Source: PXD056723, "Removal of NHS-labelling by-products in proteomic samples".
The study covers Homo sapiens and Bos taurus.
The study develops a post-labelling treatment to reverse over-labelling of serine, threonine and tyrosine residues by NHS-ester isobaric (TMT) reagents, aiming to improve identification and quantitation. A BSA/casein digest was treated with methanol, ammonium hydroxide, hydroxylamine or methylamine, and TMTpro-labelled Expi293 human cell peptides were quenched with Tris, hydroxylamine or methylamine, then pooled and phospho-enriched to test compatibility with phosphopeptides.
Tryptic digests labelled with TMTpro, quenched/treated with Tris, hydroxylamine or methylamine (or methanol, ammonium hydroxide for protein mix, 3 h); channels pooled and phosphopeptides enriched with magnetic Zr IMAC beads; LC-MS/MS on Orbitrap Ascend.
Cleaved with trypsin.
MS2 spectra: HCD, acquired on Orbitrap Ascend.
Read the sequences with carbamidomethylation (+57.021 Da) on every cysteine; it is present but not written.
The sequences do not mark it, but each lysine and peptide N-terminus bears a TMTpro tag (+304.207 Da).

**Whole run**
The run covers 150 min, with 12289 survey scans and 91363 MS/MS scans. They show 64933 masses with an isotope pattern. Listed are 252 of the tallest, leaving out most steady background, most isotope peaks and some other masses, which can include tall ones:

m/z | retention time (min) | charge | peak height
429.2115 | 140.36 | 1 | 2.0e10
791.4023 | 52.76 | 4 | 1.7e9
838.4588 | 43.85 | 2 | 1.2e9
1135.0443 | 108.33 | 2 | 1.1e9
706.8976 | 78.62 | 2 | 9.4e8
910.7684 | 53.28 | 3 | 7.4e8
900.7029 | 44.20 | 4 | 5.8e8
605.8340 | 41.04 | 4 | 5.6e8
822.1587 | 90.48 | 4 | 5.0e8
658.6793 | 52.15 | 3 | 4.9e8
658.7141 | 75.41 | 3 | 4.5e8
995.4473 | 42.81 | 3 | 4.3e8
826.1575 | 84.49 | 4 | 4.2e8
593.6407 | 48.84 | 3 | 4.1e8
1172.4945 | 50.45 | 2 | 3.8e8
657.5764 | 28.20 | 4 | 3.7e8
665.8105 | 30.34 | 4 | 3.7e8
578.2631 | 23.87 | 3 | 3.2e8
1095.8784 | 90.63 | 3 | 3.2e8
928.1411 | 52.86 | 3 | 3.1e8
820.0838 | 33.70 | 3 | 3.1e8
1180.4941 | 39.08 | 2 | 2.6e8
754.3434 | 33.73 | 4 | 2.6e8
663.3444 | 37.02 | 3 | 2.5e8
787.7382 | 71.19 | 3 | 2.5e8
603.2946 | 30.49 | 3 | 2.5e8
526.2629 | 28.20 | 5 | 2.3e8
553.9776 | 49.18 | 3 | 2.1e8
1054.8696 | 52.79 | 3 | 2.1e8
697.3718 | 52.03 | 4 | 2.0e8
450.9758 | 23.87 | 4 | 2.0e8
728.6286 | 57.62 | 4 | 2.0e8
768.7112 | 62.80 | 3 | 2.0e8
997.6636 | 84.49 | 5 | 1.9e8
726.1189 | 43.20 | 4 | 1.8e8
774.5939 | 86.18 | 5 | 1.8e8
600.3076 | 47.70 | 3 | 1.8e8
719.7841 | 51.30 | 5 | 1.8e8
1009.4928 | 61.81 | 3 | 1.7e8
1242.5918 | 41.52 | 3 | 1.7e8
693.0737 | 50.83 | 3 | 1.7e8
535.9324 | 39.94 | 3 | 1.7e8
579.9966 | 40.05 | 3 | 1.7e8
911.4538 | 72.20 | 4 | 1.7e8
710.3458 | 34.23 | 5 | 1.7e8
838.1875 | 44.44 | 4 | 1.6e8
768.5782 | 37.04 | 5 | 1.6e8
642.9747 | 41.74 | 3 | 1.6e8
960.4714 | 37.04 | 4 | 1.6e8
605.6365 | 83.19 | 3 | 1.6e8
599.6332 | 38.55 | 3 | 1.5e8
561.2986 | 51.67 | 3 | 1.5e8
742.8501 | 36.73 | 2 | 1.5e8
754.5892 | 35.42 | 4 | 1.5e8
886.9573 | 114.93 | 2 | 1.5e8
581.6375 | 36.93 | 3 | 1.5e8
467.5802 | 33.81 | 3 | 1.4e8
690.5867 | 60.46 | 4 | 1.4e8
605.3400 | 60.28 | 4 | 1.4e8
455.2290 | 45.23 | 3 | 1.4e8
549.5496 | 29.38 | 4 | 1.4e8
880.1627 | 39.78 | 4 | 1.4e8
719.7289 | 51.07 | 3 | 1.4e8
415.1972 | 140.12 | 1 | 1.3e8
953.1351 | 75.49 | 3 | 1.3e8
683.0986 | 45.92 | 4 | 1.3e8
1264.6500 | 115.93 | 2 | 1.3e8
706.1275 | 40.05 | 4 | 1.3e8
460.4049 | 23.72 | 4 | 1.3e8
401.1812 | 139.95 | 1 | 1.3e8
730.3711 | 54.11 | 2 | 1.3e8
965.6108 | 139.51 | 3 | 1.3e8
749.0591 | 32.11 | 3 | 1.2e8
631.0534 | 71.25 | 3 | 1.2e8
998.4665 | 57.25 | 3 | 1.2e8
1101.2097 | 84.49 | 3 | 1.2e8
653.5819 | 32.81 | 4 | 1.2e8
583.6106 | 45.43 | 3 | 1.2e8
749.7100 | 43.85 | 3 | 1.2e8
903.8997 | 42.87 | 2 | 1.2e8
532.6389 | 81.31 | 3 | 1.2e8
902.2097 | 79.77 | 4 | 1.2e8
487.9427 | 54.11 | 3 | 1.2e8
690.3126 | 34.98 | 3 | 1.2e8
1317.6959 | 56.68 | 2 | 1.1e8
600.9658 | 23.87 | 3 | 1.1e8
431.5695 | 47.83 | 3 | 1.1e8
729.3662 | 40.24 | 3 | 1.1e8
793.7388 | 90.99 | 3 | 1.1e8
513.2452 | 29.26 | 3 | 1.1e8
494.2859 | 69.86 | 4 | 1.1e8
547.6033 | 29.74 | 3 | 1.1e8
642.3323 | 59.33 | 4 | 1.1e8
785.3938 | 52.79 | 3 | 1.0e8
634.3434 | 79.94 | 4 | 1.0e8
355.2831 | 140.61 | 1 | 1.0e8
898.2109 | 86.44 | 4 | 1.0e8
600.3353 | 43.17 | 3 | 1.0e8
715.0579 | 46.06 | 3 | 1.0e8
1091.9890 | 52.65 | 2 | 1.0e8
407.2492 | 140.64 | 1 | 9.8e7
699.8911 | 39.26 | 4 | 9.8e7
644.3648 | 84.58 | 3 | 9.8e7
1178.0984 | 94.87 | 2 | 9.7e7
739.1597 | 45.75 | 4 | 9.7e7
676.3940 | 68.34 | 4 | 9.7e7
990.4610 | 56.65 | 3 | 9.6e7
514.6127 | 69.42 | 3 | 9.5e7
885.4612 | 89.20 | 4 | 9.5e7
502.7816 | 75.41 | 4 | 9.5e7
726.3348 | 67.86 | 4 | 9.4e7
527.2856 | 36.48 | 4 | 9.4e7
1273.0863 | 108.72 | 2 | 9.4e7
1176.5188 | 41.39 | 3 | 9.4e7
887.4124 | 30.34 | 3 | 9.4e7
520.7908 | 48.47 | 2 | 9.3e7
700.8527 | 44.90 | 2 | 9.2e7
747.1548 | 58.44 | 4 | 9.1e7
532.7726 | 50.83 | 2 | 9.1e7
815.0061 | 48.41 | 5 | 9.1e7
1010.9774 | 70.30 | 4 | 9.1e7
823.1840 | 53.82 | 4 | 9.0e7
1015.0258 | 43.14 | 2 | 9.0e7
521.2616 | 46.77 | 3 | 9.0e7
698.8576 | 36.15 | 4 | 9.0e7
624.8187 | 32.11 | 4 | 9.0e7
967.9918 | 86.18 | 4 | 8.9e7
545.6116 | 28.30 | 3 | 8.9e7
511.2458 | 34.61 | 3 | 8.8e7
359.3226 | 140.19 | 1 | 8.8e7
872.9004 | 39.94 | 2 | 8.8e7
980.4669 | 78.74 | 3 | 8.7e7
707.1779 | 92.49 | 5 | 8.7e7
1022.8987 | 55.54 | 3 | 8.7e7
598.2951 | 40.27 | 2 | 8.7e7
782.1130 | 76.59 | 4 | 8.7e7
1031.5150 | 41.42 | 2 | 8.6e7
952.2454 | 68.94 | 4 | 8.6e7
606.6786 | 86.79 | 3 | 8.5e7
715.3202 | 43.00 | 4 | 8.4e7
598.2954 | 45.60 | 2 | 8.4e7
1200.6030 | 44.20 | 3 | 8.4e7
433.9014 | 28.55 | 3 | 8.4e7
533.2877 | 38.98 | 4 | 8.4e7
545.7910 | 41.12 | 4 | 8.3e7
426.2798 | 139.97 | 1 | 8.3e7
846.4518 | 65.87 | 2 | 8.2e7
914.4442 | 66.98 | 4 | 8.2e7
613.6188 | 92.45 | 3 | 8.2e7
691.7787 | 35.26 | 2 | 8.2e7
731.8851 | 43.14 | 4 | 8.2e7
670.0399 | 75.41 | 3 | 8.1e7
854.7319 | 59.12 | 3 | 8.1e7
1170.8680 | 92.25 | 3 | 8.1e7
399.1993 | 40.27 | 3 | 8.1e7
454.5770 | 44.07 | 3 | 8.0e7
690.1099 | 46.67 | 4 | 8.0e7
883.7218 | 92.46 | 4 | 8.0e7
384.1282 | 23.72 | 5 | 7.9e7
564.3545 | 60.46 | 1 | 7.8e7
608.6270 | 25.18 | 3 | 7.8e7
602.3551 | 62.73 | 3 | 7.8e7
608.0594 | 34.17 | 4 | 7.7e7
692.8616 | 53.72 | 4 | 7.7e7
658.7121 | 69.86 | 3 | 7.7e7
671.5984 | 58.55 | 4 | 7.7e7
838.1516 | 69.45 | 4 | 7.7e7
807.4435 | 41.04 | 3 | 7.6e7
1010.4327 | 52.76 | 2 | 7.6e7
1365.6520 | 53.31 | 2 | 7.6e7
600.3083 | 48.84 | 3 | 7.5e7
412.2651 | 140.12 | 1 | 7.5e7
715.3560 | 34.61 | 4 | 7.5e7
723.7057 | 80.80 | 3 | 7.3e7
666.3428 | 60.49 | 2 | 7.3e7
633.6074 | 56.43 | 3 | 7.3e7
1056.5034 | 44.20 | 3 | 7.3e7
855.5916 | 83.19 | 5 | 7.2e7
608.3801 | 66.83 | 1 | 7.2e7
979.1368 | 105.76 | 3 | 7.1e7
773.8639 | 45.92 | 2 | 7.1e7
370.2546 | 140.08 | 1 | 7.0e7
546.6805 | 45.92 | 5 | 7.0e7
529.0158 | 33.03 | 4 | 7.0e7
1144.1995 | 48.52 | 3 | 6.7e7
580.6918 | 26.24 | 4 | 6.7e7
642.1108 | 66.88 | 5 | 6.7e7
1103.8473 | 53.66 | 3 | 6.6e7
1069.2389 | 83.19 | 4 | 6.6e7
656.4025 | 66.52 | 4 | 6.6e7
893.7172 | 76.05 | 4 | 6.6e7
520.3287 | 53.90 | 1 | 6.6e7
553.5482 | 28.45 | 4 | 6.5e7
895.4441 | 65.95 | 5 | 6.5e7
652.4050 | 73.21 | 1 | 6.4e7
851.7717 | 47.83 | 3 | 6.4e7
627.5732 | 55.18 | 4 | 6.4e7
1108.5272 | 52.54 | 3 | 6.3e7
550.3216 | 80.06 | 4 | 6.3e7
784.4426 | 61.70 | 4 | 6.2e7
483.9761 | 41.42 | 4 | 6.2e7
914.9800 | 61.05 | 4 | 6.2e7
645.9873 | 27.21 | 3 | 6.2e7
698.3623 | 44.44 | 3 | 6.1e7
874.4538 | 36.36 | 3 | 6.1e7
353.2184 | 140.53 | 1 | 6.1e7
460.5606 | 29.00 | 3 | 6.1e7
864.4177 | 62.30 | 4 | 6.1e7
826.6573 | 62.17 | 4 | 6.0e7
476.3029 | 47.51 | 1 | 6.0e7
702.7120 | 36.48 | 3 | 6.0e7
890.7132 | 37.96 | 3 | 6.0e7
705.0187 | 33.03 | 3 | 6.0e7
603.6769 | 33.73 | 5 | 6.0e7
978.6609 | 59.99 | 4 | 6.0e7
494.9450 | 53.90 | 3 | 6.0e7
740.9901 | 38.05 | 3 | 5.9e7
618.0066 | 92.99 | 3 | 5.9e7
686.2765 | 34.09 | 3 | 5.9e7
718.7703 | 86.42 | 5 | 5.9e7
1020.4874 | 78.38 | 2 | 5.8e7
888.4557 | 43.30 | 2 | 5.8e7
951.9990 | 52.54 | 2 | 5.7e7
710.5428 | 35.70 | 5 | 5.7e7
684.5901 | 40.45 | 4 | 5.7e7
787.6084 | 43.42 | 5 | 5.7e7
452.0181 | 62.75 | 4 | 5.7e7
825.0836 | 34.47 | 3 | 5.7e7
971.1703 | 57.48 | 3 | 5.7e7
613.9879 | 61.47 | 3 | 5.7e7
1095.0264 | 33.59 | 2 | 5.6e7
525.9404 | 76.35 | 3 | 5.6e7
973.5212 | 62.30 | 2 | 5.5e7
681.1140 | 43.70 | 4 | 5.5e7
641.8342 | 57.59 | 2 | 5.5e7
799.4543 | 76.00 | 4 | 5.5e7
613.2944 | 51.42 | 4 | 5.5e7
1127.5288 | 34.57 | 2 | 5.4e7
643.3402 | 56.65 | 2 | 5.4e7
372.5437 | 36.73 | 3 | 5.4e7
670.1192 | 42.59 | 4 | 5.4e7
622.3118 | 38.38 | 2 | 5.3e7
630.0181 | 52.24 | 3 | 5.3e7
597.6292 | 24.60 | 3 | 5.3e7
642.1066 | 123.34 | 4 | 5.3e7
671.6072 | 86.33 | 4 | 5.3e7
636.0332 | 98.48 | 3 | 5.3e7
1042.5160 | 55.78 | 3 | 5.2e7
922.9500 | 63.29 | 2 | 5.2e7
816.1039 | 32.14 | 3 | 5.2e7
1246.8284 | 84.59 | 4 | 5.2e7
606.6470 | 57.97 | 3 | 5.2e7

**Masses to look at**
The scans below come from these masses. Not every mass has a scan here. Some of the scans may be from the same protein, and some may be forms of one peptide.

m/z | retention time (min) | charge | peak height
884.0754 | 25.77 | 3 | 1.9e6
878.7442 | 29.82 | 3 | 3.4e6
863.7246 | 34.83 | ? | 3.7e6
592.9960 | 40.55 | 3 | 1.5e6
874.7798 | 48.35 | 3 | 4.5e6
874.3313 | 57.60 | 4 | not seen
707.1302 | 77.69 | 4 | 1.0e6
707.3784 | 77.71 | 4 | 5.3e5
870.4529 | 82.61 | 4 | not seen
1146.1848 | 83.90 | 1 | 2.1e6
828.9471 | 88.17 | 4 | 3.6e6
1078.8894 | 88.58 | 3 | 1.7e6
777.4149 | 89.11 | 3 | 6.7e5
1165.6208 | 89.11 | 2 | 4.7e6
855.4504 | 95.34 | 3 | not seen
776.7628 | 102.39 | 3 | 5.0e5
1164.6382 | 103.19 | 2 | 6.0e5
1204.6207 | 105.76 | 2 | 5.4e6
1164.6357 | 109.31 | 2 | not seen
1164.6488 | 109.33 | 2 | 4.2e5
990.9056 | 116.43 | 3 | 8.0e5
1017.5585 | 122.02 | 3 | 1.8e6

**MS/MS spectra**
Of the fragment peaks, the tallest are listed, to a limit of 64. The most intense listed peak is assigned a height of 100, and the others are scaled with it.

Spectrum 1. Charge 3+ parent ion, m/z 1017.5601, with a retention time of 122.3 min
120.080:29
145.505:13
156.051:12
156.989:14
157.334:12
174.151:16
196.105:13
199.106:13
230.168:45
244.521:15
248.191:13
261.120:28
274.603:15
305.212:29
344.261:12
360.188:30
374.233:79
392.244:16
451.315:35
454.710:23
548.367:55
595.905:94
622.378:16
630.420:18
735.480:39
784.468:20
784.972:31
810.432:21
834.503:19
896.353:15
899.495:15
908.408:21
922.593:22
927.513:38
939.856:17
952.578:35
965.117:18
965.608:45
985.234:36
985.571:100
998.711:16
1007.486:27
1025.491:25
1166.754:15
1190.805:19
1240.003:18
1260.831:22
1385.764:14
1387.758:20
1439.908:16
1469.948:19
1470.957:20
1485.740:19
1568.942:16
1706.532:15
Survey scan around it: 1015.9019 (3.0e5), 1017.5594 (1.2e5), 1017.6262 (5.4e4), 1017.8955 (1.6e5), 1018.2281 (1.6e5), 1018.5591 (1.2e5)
What each peak is: 305.212 whole tag | 360.188 internal VPY | 451.315 y1 | 548.367 y2 | 595.905 y5++ | 630.420 y6-H3PO4++ | 735.480 y8-H3PO4++ | 784.468 y8++ | 784.972 y8++ M+1 | 810.432 internal LS[+79.9663]PK | 908.408 b5-H2O | 927.513 b6-H3PO4 | 1007.486 b6-H2O | 1025.491 b6 | 1190.805 y5 | 1385.764 b10-H3PO4 | 1469.948 y8-H3PO4 | 1470.957 y8-H3PO4 M+1
Assignment: S[+79.9663]PQQTVPYVVPLS[+79.9663]PKLPK (very likely)
Protein: Sex comb on midleg-like protein 2 (SCML2, Q9UQR0)

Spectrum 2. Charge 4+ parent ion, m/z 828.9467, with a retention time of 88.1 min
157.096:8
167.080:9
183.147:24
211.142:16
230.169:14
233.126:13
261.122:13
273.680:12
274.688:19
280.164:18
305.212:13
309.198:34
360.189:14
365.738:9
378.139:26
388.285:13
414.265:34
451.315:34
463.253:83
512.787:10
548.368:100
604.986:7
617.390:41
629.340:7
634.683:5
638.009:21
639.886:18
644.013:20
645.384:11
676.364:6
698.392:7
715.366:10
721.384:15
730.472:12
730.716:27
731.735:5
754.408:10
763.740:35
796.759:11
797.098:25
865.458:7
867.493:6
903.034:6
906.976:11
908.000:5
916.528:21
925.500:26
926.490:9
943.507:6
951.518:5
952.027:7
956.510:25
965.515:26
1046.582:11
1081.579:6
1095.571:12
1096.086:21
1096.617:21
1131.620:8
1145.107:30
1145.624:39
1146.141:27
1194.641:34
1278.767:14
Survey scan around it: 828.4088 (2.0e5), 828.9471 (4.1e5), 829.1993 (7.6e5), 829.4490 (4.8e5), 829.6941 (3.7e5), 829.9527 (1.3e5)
What each peak is: 183.147 internal PL-CO | 211.142 internal PL | 233.126 internal PY-CO | 261.122 internal PY | 274.688 y2++ | 305.212 whole tag | 309.198 y3-H3PO4++ | 360.189 internal VPY | 365.738 y4-H3PO4++ | 378.139 internal PLS[+79.9663] | 414.265 y5-H3PO4++ | 451.315 y1 | 463.253 y5++ | 512.787 y6++ | 548.368 y2 | 617.390 y3-H3PO4 | 639.886 b6-H3PO4++ | 644.013 b11+++ | 676.364 b12+++ | 715.366 y3 | 730.472 y4-H3PO4 | 730.716 b13+++ | 763.740 b14+++ | 796.759 b15+++ | 797.098 b15+++ M+1 | 865.458 b9++ | 906.976 b10-H2O++ | 916.528 b11-H3PO4++ | 925.500 y5 | 956.510 b11-H2O++ | 965.515 b11++ | 1046.582 b13-H3PO4++ | 1081.579 y16-H3PO4++ | 1095.571 b13++ | 1145.107 b14++ | 1194.641 b15++ | 1278.767 b6-H3PO4
Assignment: QSTKRS[+79.9663]PQQTVPYVVPLS[+79.9663]PK (very likely); alternatively QS[+79.9663]TKRSPQQTVPYVVPLS[+79.9663]PK (long shot)
These differ only in where the modification sits.
Protein: Sex comb on midleg-like protein 2 (SCML2, Q9UQR0)

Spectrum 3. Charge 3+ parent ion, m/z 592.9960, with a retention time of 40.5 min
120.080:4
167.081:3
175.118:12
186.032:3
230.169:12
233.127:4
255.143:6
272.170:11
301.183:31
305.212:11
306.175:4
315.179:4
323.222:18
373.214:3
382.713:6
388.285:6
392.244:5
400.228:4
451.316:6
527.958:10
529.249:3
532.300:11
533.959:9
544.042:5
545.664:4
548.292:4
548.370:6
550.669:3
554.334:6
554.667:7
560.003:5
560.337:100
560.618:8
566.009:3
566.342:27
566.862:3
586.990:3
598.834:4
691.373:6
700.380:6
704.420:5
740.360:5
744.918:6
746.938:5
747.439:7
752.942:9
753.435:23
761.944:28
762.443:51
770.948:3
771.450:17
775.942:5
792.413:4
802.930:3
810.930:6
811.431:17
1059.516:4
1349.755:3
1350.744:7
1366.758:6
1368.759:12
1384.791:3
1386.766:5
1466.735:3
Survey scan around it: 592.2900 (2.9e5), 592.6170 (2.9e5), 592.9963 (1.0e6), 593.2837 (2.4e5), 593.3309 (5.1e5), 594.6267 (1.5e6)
What each peak is: 175.118 y1 | 255.143 y2-NH3 | 272.170 y2 | 305.212 whole tag | 373.214 y3 | 392.244 b1 | 548.292 b3-H3PO4 | 560.337 p-H3PO4+++ | 586.990 p-H2O+++ | 704.420 b8-H3PO4++ | 752.942 b9-H3PO4++ | 1386.766 b7-H2O
Assignment: SS[+79.9663]SVKNITPR (toss-up); alternatively SSS[+79.9663]VKNITPR (toss-up); alternatively S[+79.9663]SSVKNITPR (long shot)
These differ only in where the modification sits.
Protein: Sex comb on midleg-like protein 2 (SCML2, Q9UQR0)

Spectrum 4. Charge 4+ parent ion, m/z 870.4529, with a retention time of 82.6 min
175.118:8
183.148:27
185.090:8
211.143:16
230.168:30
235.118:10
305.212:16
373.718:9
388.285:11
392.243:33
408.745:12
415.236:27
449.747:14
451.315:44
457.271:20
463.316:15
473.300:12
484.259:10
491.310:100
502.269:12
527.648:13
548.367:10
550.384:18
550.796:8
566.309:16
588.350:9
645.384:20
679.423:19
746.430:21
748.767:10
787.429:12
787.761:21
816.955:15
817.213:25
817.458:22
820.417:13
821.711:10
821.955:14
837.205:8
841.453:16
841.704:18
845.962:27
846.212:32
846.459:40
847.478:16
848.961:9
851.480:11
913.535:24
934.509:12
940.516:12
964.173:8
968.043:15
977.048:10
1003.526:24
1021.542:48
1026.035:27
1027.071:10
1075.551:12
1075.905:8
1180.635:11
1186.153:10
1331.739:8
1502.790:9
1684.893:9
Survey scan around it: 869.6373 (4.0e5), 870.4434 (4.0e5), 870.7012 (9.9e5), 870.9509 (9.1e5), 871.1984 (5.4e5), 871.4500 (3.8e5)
What each peak is: 183.148 internal PL-CO | 185.090 internal SP | 211.143 internal PL | 235.118 internal PH | 305.212 whole tag | 392.243 b1 | 408.745 y4++ | 451.315 y1 | 457.271 y5++ | 463.316 a2 | 473.300 b2-H2O | 491.310 b2 | 550.384 y2 | 566.309 y9+++ | 645.384 b4 | 679.423 y3 | 746.430 b5 | 845.962 p-H3PO4++++ | 846.212 p-H3PO4++++ M+1 | 846.459 p-H3PO4++++ M+2 | 847.478 b6 | 848.961 y9++ | 913.535 y5 | 934.509 b7 | 1003.526 b8-H2O | 1021.542 b8 | 1026.035 y13-H3PO4++ | 1180.635 y16-H3PO4++ | 1502.790 b13 | 1684.893 b15-H3PO4
Assignment: SVPGTTSSPLVGDIS[+79.9663]PKSS[+79.9663]PHEVK (very likely); alternatively SVPGTTSSPLVGDIS[+79.9663]PKS[+79.9663]SPHEVK (long shot)
These differ only in where the modification sits.
Protein: Sex comb on midleg-like protein 2 (SCML2, Q9UQR0)

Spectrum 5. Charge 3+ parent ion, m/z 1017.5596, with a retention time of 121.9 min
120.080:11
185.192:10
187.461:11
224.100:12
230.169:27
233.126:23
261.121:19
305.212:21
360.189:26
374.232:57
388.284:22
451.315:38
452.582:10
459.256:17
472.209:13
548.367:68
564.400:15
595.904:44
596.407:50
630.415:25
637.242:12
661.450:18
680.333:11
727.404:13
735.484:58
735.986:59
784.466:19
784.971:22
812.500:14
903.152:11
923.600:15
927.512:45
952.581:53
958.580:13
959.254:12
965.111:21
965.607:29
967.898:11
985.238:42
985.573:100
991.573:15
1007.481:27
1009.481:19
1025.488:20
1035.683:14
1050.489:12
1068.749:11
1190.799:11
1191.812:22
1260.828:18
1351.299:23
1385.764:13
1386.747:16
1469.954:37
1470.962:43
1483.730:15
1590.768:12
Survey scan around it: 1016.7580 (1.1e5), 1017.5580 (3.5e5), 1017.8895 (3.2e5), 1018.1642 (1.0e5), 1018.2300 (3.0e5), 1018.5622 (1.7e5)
The same precursor as scan 1 and at about the same time. Shared peaks include scan 1's b6, y1, y2, y5, y5++ and y8++.
What each peak is: 305.212 whole tag | 360.189 internal VPY | 451.315 y1 | 459.256 internal VPYV | 472.209 b1 | 548.367 y2 | 595.904 y5++ | 596.407 y5++ M+1 | 630.415 y6-H3PO4++ | 661.450 y3 | 727.404 b4-H3PO4 | 735.484 y8-H3PO4++ | 735.986 y8-H3PO4++ M+1 | 784.466 y8++ | 784.971 y8++ M+1 | 927.512 b6-H3PO4 | 1007.481 b6-H2O | 1025.488 b6 | 1190.799 y5 | 1385.764 b10-H3PO4 | 1469.954 y8-H3PO4 | 1470.962 y8-H3PO4 M+1 | 1483.730 b10
Assignment: S[+79.9663]PQQTVPYVVPLS[+79.9663]PKLPK (near certain)
Protein: Sex comb on midleg-like protein 2 (SCML2, Q9UQR0)

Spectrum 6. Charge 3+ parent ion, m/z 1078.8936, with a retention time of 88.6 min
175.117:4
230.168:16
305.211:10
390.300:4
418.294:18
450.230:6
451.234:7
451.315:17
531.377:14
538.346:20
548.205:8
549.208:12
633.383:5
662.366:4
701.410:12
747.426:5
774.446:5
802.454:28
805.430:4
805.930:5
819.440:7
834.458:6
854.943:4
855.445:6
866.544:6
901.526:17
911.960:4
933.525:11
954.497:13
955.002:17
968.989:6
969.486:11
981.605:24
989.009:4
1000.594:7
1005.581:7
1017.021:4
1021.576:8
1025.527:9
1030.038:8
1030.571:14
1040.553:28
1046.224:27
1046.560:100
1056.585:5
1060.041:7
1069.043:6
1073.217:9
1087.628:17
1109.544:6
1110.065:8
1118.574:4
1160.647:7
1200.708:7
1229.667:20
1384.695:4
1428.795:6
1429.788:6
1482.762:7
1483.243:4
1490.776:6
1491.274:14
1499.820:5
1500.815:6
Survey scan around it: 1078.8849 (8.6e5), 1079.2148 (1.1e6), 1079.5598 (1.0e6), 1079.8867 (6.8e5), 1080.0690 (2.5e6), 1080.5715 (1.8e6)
What each peak is: 305.211 whole tag | 390.300 a1 | 418.294 b1 | 451.315 y1 | 538.346 y2 | 633.383 b3 | 701.410 y3 | 747.426 b4 | 802.454 y4 | 834.458 b5 | 854.943 b14-H3PO4++ | 855.445 b14-H3PO4++ M+1 | 901.526 y5 | 911.960 b15-H3PO4++ | 933.525 b6 | 954.497 y15++ | 955.002 y15++ M+1 | 968.989 b16-H3PO4++ | 969.486 b16-H3PO4++ M+1 | 989.009 y16-H3PO4++ | 1000.594 y6 | 1025.527 b17-H3PO4++ | 1046.224 p-H3PO4+++ | 1069.043 b18-H3PO4++ | 1073.217 p-NH3+++ | 1087.628 y7 | 1118.574 b19-H3PO4++ | 1160.647 b8 | 1200.708 y8 | 1229.667 b9-H3PO4 | 1428.795 y10 | 1429.788 y10 M+1 | 1499.820 y11 | 1500.815 y11 M+1
Assignment: LSQNSVNLS[+79.9663]PSSHANNLSVVTYSK (near certain)
Protein: Protein ILRUN (ILRUN, Q9H6K1)

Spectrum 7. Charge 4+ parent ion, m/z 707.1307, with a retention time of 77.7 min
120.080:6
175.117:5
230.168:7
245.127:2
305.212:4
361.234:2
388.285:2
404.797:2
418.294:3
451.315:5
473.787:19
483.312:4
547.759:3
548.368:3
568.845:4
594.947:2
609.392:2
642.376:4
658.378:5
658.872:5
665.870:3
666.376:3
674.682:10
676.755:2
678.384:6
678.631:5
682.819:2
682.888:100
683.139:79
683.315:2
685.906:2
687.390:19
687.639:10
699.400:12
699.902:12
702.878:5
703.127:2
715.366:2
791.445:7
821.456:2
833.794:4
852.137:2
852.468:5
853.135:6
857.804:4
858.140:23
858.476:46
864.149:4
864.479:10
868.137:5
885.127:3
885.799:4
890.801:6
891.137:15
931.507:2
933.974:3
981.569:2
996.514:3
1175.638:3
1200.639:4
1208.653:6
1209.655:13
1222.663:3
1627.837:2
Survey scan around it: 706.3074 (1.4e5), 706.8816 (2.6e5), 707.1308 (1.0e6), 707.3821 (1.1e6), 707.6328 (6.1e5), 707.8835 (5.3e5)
What each peak is: 120.080 imm. F | 175.117 y1 | 305.212 whole tag | 361.234 y3++ | 473.787 y5++ | 483.312 b3++ | 568.845 b5++ | 642.376 b6++ | 665.870 y9-H3PO4++ | 666.376 y9-H3PO4++ M+1 | 699.400 b7++ | 699.902 b7++ M+1 | 702.878 p-NH3++++ | 703.127 p-NH3++++ M+1 | 821.456 b9++
Assignment: KVEGNFNPFAS[+79.9663]PQKNR (very likely)
Protein: Protein ILRUN (ILRUN, Q9H6K1)

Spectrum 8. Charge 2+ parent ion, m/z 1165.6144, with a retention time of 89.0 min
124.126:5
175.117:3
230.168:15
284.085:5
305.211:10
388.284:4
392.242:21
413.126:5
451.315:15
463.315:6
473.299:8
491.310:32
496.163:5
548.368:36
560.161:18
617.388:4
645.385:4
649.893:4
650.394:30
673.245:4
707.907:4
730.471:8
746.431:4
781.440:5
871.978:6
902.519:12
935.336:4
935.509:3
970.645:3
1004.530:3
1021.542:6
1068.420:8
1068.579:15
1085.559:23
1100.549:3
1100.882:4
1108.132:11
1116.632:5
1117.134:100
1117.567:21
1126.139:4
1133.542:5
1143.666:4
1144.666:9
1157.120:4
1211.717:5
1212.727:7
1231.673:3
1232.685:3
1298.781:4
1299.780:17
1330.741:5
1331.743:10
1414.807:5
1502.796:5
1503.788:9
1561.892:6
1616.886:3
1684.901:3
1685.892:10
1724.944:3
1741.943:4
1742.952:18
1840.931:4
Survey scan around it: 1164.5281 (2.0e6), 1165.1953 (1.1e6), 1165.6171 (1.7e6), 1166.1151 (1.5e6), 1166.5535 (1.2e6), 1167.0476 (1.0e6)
Compared with scan 4, this peptide measures about 1148.57 Da lighter. Shared peaks include scan 4's b1, b2, b4, b5, b8, b13 and y1.
What each peak is: 305.211 whole tag | 392.242 b1 | 451.315 y1 | 463.315 a2 | 473.299 b2-H2O | 491.310 b2 | 548.368 y2 | 617.388 y3-H3PO4 | 645.385 b4 | 730.471 y4-H3PO4 | 746.431 b5 | 902.519 y6-H3PO4 | 1021.542 b8 | 1116.632 p-H3PO4++ | 1211.717 y9-H3PO4 | 1212.727 y9-H3PO4 M+1 | 1231.673 b10 | 1232.685 b10 M+1 | 1330.741 b11 | 1502.796 b13 | 1684.901 b15-H3PO4 | 1741.943 y15-H3PO4
Assignment: SVPGTTSSPLVGDIS[+79.9663]PK (near certain)
Protein: Sex comb on midleg-like protein 2 (SCML2, Q9UQR0)

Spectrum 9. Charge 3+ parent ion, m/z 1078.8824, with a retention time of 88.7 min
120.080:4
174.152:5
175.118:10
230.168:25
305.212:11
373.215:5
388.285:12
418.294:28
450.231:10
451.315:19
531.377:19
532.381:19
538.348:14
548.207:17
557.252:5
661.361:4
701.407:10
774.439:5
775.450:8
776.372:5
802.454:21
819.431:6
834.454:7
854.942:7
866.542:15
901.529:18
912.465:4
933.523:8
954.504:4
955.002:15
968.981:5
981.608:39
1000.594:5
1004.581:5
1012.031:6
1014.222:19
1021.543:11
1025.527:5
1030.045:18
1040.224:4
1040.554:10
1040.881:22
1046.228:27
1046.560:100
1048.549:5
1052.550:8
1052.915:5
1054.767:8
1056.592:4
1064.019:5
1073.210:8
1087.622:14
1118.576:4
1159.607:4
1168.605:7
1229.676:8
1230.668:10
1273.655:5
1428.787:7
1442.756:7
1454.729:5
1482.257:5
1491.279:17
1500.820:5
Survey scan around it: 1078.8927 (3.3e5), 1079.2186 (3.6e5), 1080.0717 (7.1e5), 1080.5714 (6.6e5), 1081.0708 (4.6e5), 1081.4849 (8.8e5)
Same precursor as scan 6 and at about the same time. The peaks in common include that scan's y2, y3, y4, y5, y6, y7, y10 and y15++.
What each peak is: 305.212 whole tag | 418.294 b1 | 451.315 y1 | 538.348 y2 | 701.407 y3 | 802.454 y4 | 819.431 b13-H3PO4++ | 834.454 b5 | 854.942 b14-H3PO4++ | 901.529 y5 | 933.523 b6 | 954.504 y15++ | 968.981 b16-H3PO4++ | 1000.594 y6 | 1025.527 b17-H3PO4++ | 1046.228 p-H3PO4+++ | 1073.210 p-NH3+++ | 1087.622 y7 | 1118.576 b19-H3PO4++ | 1229.676 b9-H3PO4 | 1428.787 y10
Assignment: LSQNSVNLS[+79.9663]PSSHANNLSVVTYSK (very likely)
Protein: Protein ILRUN (ILRUN, Q9H6K1)

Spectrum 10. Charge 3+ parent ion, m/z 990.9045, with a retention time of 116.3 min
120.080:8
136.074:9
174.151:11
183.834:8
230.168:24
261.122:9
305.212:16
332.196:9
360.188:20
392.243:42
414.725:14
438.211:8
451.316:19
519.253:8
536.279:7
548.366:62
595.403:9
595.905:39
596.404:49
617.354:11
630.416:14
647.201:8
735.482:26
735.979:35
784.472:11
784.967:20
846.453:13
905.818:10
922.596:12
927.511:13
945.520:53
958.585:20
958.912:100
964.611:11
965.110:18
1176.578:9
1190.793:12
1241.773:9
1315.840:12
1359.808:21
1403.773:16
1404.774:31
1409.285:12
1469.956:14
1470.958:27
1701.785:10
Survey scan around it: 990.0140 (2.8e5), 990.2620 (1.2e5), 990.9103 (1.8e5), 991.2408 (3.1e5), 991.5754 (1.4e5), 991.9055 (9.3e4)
Against scan 5, the neutral mass is about 79.97 Da lighter. The peaks in common include that scan's y1, y2, y5, y5++ and y8++. Moved by the same mass: scan 5's b1 to 392.243, b6 to 945.520, b10 to 1403.773.
What each peak is: 136.074 imm. Y | 305.212 whole tag | 360.188 internal VPY | 392.243 b1 | 451.316 y1 | 548.366 y2 | 595.905 y5++ | 596.404 y5++ M+1 | 617.354 b3 | 630.416 y6-H3PO4++ | 735.482 y8-H3PO4++ | 735.979 y8-H3PO4++ M+1 | 784.472 y8++ | 784.967 y8++ M+1 | 846.453 b5 | 927.511 b6-H2O | 945.520 b6 | 964.611 y12-H3PO4++ | 965.110 y12-H3PO4++ M+1 | 1190.793 y5 | 1403.773 b10 | 1469.956 y8-H3PO4
Assignment: SPQQTVPYVVPLS[+79.9663]PKLPK (near certain)
Protein: Sex comb on midleg-like protein 2 (SCML2, Q9UQR0)

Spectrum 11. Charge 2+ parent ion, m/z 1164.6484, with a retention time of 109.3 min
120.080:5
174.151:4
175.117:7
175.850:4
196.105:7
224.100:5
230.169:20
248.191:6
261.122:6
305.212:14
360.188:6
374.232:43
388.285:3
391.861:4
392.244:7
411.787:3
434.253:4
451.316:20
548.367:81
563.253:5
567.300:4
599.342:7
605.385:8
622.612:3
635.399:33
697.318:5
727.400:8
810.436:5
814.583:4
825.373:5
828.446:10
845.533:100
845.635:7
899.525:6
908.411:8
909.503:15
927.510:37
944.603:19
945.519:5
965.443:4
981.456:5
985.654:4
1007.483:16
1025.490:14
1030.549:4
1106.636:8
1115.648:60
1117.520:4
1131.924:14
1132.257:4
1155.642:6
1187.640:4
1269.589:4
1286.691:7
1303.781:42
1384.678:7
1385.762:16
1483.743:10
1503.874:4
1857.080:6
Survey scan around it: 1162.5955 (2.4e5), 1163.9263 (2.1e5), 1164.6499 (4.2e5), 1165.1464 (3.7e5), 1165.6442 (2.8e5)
Compared with scan 5, this peptide measures about 722.37 Da lighter. Shared peaks include that scan's b6, b10, y1 and y2.
What each peak is: 261.122 internal PY | 305.212 whole tag | 360.188 internal VPY | 451.316 y1 | 548.367 y2 | 599.342 b3-H3PO4 | 635.399 y3 | 697.318 b3 | 727.400 b4-H3PO4 | 825.373 b4 | 828.446 b5-H3PO4 | 845.533 y5 | 908.411 b5-H2O | 927.510 b6-H3PO4 | 944.603 y6 | 1007.483 b6-H2O | 1025.490 b6 | 1115.648 p-H3PO4++ | 1155.642 p-H2O++ | 1286.691 b9-H3PO4 | 1303.781 y9 | 1384.678 b9 | 1385.762 b10-H3PO4 | 1483.743 b10 | 1857.080 y14
Assignment: S[+79.9663]PQQTVPYVVPLSPK (very likely)
Protein: Sex comb on midleg-like protein 2 (SCML2, Q9UQR0)

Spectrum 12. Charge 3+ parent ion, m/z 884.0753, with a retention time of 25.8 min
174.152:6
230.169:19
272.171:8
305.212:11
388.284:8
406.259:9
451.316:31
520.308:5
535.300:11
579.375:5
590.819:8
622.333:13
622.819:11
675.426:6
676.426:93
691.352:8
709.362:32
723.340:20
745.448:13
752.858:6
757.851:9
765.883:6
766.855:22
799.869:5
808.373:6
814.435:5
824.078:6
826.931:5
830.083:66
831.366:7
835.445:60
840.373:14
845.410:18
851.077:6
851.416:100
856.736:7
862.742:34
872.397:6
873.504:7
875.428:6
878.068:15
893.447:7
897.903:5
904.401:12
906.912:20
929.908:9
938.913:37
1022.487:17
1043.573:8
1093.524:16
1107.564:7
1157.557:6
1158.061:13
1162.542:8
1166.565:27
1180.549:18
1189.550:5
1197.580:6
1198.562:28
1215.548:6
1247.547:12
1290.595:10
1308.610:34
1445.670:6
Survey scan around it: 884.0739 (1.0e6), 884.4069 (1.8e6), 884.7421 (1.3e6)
What each peak is: 305.212 whole tag | 406.259 b1 | 451.316 y1 | 535.300 b2 | 579.375 y2 | 622.333 b3 | 622.819 y8-H3PO4++ | 676.426 y3 | 691.352 b4-H2O | 709.362 b4 | 723.340 b11++ | 745.448 y4-H3PO4 | 757.851 b12-H2O++ | 765.883 y11-H3PO4++ | 766.855 b12++ | 831.366 b13-H2O++ | 840.373 b13++ | 851.416 p-H3PO4+++ | 862.742 p-CH4SO+++ | 873.504 y5-H3PO4 | 875.428 b6-H2O | 878.068 p-H2O+++ | 893.447 b6 | 904.401 b14++ | 938.913 b15-H3PO4++ | 1022.487 b7 | 1093.524 b8 | 1107.564 y7-H3PO4 | 1162.542 b9-H2O | 1180.549 b9 | 1290.595 b10-H2O | 1308.610 b10 | 1445.670 b11
Assignment: TESSPSEASQHSM[+15.9949]QS[+79.9663]PQK (near certain)
Protein: Sex comb on midleg-like protein 2 (SCML2, Q9UQR0)

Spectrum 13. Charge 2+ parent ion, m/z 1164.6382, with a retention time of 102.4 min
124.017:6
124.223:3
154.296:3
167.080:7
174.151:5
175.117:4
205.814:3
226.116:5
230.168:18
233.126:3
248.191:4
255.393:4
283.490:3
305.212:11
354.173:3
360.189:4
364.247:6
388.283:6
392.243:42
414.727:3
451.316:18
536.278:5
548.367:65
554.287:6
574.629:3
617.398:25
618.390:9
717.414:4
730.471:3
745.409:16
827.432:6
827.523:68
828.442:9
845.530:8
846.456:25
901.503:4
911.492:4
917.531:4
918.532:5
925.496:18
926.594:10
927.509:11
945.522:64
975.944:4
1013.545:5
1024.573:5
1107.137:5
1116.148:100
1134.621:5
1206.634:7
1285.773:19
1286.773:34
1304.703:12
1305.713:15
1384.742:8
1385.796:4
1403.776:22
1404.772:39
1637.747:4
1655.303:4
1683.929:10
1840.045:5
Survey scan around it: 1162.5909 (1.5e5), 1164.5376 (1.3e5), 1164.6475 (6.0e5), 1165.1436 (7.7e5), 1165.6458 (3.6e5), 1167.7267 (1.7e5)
Compared with scan 10, this peptide measures about 642.43 Da lighter. The peaks in common include that scan's b1, b5, b6, b10, y1 and y2.
What each peak is: 226.116 internal PQ | 305.212 whole tag | 354.173 internal PQQ | 360.189 internal VPY | 364.247 a1 | 392.243 b1 | 451.316 y1 | 548.367 y2 | 554.287 internal PQQTV | 717.414 a4 | 730.471 y4-H3PO4 | 745.409 b4 | 827.523 y5-H3PO4 | 828.442 y4 | 846.456 b5 | 911.492 y13-H2O++ | 917.531 a6 | 925.496 y5 | 926.594 y6-H3PO4 | 927.509 b6-H2O | 945.522 b6 | 1024.573 y6 | 1285.773 y9-H3PO4 | 1304.703 b9 | 1305.713 b9 M+1 | 1403.776 b10
Assignment: SPQQTVPYVVPLS[+79.9663]PK (near certain)
Protein: Sex comb on midleg-like protein 2 (SCML2, Q9UQR0)

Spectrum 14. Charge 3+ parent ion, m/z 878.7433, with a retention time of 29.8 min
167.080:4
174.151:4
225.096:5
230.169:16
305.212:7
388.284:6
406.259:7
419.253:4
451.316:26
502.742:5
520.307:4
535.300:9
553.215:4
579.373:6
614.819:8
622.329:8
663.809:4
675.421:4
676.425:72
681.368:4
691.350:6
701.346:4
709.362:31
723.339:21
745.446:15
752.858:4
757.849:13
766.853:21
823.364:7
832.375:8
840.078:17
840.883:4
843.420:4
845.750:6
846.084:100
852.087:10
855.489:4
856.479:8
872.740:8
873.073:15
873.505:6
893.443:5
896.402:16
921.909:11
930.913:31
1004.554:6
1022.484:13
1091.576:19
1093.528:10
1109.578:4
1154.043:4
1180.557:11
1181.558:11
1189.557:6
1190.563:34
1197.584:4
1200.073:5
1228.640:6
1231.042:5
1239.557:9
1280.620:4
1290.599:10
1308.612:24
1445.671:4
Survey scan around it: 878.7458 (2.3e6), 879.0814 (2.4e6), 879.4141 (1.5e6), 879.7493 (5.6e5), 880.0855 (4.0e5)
Against scan 12, the neutral mass is about 16.00 Da lighter. The peaks in common include that scan's b9, b10, b11, b11++, b12++, y1, y2 and y3. Moved by the same mass, divided by the ion's charge: scan 12's b13++ to 832.375, b14++ to 896.402.
What each peak is: 225.096 internal HS | 305.212 whole tag | 406.259 b1 | 451.316 y1 | 535.300 b2 | 579.373 y2 | 614.819 y8-H3PO4++ | 622.329 b3 | 663.809 y8++ | 676.425 y3 | 681.368 a4 | 691.350 b4-H2O | 709.362 b4 | 723.339 b11++ | 745.446 y4-H3PO4 | 757.849 b12-H2O++ | 766.853 b12++ | 823.364 b13-H2O++ | 832.375 b13++ | 843.420 y4 | 846.084 p-H3PO4+++ | 872.740 p-H2O+++ | 873.073 p-NH3+++ | 873.505 y5-H3PO4 | 893.443 b6 | 896.402 b14++ | 930.913 b15-H3PO4++ | 1022.484 b7 | 1091.576 y7-H3PO4 | 1093.528 b8 | 1180.557 b9 | 1181.558 b9 M+1 | 1189.557 y7 | 1228.640 y8-H3PO4 | 1280.620 a10 | 1290.599 b10-H2O | 1308.612 b10 | 1445.671 b11
Assignment: TESSPSEASQHSMQS[+79.9663]PQK (near certain)
Protein: Sex comb on midleg-like protein 2 (SCML2, Q9UQR0)

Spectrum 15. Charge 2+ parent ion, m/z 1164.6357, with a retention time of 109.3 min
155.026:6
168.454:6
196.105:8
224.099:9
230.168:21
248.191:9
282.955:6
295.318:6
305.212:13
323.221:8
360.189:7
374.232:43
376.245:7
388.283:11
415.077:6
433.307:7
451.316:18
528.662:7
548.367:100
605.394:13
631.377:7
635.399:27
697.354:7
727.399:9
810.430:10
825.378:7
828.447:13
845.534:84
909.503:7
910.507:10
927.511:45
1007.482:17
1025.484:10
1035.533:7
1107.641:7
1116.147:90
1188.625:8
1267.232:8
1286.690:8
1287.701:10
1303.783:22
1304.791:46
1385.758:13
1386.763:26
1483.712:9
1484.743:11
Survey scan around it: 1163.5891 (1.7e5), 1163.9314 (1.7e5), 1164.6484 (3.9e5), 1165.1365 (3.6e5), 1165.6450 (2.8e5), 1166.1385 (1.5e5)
The same precursor as scan 11 and at about the same time. Recurring here: that scan's b4, b6, y1, y2, y3, y5 and y9.
What each peak is: 305.212 whole tag | 360.189 internal VPY | 433.307 y1-H2O | 451.316 y1 | 548.367 y2 | 635.399 y3 | 727.399 b4-H3PO4 | 825.378 b4 | 828.447 b5-H3PO4 | 845.534 y5 | 927.511 b6-H3PO4 | 1007.482 b6-H2O | 1025.484 b6 | 1286.690 b9-H3PO4 | 1287.701 b9-H3PO4 M+1 | 1303.783 y9 | 1385.758 b10-H3PO4
Assignment: S[+79.9663]PQQTVPYVVPLSPK (near certain)
Protein: Sex comb on midleg-like protein 2 (SCML2, Q9UQR0)

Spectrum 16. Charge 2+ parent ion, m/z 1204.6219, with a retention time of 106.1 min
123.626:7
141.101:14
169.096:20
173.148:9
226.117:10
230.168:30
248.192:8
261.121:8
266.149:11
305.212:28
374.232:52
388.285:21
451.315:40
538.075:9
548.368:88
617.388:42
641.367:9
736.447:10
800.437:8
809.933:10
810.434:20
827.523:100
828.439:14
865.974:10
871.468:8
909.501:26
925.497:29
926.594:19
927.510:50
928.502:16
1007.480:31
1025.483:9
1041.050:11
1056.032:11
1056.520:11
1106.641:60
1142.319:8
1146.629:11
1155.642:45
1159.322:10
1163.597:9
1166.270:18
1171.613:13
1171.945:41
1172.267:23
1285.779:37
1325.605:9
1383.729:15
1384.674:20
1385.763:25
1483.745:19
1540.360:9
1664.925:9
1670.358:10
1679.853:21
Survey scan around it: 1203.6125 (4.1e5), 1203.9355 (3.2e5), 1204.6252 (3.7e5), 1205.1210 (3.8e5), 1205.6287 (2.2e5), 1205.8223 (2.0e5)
Relative to scan 11, the neutral mass is about 79.95 Da heavier. The peaks in common include scan 11's b6, b9, b10, y1 and y2. Moved by the same mass: that scan's y5 to 925.497, y9 to 1383.729.
What each peak is: 226.117 internal PQ | 261.121 internal PY | 305.212 whole tag | 451.315 y1 | 548.368 y2 | 617.388 y3-H3PO4 | 810.434 y4-H2O | 827.523 y5-H3PO4 | 828.439 y4 | 925.497 y5 | 926.594 y6-H3PO4 | 927.510 b6-H3PO4 | 1007.480 b6-H2O | 1025.483 b6 | 1155.642 p-H3PO4++ | 1285.779 y9-H3PO4 | 1383.729 y9 | 1384.674 b9 | 1385.763 b10-H3PO4 | 1483.745 b10
Assignment: S[+79.9663]PQQTVPYVVPLS[+79.9663]PK (near certain)
Protein: Sex comb on midleg-like protein 2 (SCML2, Q9UQR0)

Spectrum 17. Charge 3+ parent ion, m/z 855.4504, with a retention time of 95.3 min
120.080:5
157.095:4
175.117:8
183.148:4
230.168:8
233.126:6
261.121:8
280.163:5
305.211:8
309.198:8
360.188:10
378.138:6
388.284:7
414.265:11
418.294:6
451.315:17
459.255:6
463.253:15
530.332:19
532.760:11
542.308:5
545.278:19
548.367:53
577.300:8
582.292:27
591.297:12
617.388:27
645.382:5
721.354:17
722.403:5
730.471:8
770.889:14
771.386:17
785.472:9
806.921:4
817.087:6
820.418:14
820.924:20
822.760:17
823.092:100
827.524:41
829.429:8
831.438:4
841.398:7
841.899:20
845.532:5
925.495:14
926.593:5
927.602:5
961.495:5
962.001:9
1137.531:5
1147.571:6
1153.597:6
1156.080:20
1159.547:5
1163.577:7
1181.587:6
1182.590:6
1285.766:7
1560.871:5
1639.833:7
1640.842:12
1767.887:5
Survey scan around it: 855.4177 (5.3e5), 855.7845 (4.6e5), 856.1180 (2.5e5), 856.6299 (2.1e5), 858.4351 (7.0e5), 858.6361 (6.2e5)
Compared with scan 16, this peptide measures about 156.10 Da heavier. Shared peaks include that scan's y1, y2 and y5. Moved by the same mass: scan 16's b6 to 1181.587 (b7 here), b10 to 1639.833 (b11 here).
What each peak is: 233.126 internal PY-CO | 261.121 internal PY | 305.211 whole tag | 309.198 y3-H3PO4++ | 360.188 internal VPY | 378.138 internal PLS[+79.9663] | 414.265 y5-H3PO4++ | 451.315 y1 | 459.255 internal VPYV | 463.253 y5++ | 530.332 b2-H3PO4 | 532.760 b6-H2O++ | 542.308 b7-H3PO4++ | 548.367 y2 | 582.292 b7-H2O++ | 591.297 b7++ | 617.388 y3-H3PO4 | 721.354 b9++ | 730.471 y4-H3PO4 | 770.889 b10++ | 771.386 b10++ M+1 | 820.418 b11++ | 820.924 b11++ M+1 | 827.524 y5-H3PO4 | 925.495 y5 | 926.593 y6-H3PO4 | 927.602 y6-H3PO4 M+1 | 1153.597 a7 | 1163.577 b7-H2O | 1181.587 b7 | 1182.590 b7 M+1 | 1285.766 y9-H3PO4 | 1639.833 b11 | 1640.842 b11 M+1
Assignment: RS[+79.9663]PQQTVPYVVPLS[+79.9663]PK (very likely)
Protein: Sex comb on midleg-like protein 2 (SCML2, Q9UQR0)

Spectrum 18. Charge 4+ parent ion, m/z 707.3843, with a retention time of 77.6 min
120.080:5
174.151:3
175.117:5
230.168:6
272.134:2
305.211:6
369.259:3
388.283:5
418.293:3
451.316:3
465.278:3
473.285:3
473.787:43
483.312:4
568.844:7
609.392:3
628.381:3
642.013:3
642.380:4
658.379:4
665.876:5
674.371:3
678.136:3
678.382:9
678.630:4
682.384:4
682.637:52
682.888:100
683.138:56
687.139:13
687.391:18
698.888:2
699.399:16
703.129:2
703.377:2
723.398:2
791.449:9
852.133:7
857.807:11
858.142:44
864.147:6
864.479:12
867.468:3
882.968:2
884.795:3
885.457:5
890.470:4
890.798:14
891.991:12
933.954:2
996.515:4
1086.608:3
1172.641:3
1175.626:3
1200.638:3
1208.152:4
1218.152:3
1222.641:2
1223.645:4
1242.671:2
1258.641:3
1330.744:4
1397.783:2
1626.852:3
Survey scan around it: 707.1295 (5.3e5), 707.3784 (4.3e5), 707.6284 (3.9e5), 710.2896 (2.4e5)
What each peak is: 120.080 imm. F | 175.117 y1 | 272.134 y2-NH3 | 305.211 whole tag | 369.259 b1++ | 465.278 y5-NH3++ | 473.787 y5++ | 483.312 b3++ | 568.844 b5++ | 642.380 b6++ | 665.876 y9-H3PO4++ | 682.637 p-H3PO4++++ | 682.888 p-H3PO4++++ M+1 | 683.138 p-H3PO4++++ M+2 | 699.399 b7++ | 1330.744 y9-H3PO4 | 1397.783 b7
Assignment: KVEGNFNPFAS[+79.9663]PQKNR at M+1 (very likely)
Protein: Protein ILRUN (ILRUN, Q9H6K1)

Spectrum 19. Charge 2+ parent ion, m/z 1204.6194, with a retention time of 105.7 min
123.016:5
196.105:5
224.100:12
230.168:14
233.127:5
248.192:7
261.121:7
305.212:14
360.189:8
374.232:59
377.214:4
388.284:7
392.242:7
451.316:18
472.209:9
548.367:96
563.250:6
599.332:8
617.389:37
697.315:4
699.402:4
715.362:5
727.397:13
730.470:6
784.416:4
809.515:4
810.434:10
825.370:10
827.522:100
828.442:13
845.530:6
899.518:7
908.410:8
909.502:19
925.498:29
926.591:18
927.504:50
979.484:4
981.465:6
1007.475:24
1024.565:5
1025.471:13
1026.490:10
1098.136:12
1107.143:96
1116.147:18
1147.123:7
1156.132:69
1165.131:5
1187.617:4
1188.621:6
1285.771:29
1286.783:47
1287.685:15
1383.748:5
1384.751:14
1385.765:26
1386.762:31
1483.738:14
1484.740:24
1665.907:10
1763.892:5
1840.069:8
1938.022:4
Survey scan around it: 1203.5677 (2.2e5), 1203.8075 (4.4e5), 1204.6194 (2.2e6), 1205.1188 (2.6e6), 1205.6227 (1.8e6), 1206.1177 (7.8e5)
The same precursor as scan 16 and at about the same time. Recurring here: that scan's b10, y1, y2, y4, y5 and y9.
What each peak is: 233.127 internal PY-CO | 261.121 internal PY | 305.212 whole tag | 360.189 internal VPY | 451.316 y1 | 472.209 b1 | 548.367 y2 | 617.389 y3-H3PO4 | 697.315 b3 | 715.362 y3 | 727.397 b4-H3PO4 | 730.470 y4-H3PO4 | 810.434 y4-H2O | 825.370 b4 | 827.522 y5-H3PO4 | 828.442 y4 | 908.410 b5-H2O | 925.498 y5 | 926.591 y6-H3PO4 | 927.504 b6-H3PO4 | 1007.475 b6-H2O | 1024.565 y6 | 1187.617 b8-H3PO4 | 1188.621 b8-H3PO4 M+1 | 1285.771 y9-H3PO4 | 1383.748 y9 | 1385.765 b10-H3PO4 | 1386.762 b10-H3PO4 M+1 | 1483.738 b10 | 1484.740 b10 M+1
Assignment: S[+79.9663]PQQTVPYVVPLS[+79.9663]PK (near certain)
Protein: Sex comb on midleg-like protein 2 (SCML2, Q9UQR0)

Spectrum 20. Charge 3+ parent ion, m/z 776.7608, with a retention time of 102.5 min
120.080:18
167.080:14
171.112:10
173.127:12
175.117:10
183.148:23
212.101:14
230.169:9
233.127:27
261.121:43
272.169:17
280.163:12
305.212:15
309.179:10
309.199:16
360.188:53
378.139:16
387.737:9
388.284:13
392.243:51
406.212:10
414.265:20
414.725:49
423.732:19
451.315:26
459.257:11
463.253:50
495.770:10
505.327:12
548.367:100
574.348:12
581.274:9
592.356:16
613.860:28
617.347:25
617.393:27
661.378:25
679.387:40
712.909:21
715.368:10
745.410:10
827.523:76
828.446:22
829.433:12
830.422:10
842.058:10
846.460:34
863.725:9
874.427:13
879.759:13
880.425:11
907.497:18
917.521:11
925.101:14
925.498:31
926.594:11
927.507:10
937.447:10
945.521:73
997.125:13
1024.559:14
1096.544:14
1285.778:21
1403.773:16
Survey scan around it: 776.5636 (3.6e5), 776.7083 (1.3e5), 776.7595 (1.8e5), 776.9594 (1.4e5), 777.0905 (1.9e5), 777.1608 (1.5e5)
Same neutral mass as scan 13, in a different charge state and at about the same time. Recurring here: scan 13's b5, b6, b10, y1, y2, y4, y5 and y6.
What each peak is: 233.127 internal PY-CO | 261.121 internal PY | 305.212 whole tag | 309.199 y3-H3PO4++ | 360.188 internal VPY | 378.139 internal PLS[+79.9663] | 392.243 b1 | 406.212 y4-NH3++ | 414.265 y5-H3PO4++ | 414.725 y4++ | 451.315 y1 | 459.257 internal VPYV | 463.253 y5++ | 548.367 y2 | 617.347 b3 | 617.393 y3-H3PO4 | 715.368 y3 | 745.410 b4 | 827.523 y5-H3PO4 | 828.446 y4 | 829.433 b5-NH3 | 846.460 b5 | 907.497 y5-H2O | 925.498 y5 | 926.594 y6-H3PO4 | 927.507 b6-H2O | 945.521 b6 | 1024.559 y6 | 1285.778 y9-H3PO4 | 1403.773 b10
Assignment: SPQQTVPYVVPLS[+79.9663]PK (near certain)
Protein: Sex comb on midleg-like protein 2 (SCML2, Q9UQR0)

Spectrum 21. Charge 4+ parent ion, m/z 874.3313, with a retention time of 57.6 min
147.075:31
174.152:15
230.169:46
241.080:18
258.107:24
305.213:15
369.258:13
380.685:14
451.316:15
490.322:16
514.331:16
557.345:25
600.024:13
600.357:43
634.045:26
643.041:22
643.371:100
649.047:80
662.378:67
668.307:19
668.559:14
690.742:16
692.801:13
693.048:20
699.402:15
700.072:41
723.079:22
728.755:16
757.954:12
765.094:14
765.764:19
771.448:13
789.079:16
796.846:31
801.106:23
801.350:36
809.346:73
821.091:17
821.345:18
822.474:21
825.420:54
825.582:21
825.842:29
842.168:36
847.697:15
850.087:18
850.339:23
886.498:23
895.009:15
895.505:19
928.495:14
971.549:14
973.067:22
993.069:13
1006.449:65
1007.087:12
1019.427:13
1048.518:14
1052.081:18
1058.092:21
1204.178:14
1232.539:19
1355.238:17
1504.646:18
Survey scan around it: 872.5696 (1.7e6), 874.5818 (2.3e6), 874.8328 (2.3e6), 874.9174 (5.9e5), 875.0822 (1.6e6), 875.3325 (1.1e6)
What each peak is: -
Assignment: not identified

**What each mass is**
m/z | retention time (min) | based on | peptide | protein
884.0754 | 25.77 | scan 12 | TESSPSEASQHSM[+15.9949]QS[+79.9663]PQK | SCML2
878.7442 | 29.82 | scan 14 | TESSPSEASQHSMQS[+79.9663]PQK | SCML2
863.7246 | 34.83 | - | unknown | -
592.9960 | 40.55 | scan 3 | SS[+79.9663]SVKNITPR (site uncertain) | SCML2
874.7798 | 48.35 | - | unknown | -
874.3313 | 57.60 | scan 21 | unknown | -
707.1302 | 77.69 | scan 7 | KVEGNFNPFAS[+79.9663]PQKNR | ILRUN
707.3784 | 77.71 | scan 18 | KVEGNFNPFAS[+79.9663]PQKNR at M+1 | ILRUN
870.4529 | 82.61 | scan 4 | SVPGTTSSPLVGDIS[+79.9663]PKSS[+79.9663]PHEVK (site uncertain) | SCML2
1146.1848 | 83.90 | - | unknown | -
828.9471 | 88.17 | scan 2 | QSTKRS[+79.9663]PQQTVPYVVPLS[+79.9663]PK (site uncertain) | SCML2
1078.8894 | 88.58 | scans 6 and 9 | LSQNSVNLS[+79.9663]PSSHANNLSVVTYSK | ILRUN
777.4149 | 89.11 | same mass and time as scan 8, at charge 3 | SVPGTTSSPLVGDIS[+79.9663]PK | SCML2
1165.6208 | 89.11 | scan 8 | SVPGTTSSPLVGDIS[+79.9663]PK | SCML2
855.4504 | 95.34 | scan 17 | RS[+79.9663]PQQTVPYVVPLS[+79.9663]PK | SCML2
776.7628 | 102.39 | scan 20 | SPQQTVPYVVPLS[+79.9663]PK | SCML2
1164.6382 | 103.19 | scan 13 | SPQQTVPYVVPLS[+79.9663]PK | SCML2
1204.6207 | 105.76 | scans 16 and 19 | S[+79.9663]PQQTVPYVVPLS[+79.9663]PK | SCML2
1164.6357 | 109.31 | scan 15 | S[+79.9663]PQQTVPYVVPLSPK | SCML2
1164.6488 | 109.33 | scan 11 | S[+79.9663]PQQTVPYVVPLSPK | SCML2
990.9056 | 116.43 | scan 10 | SPQQTVPYVVPLS[+79.9663]PKLPK | SCML2
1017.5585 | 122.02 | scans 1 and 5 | S[+79.9663]PQQTVPYVVPLS[+79.9663]PKLPK | SCML2

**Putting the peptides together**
- Scans 1, 2, 3, 4, 5, 8, 10, 11, 12, 13, 14, 15, 16, 17, 19 and 20: 8 peptides of Sex comb on midleg-like protein 2 (SCML2, Q9UQR0). These scans cover residues 253-270, 298-307, 494-516 and 576-599 of its 700 residues.
- Scans 6, 7, 9 and 18: 2 peptides of Protein ILRUN (ILRUN, Q9H6K1). These scans cover residues 205-220 and 264-287 of its 298 residues.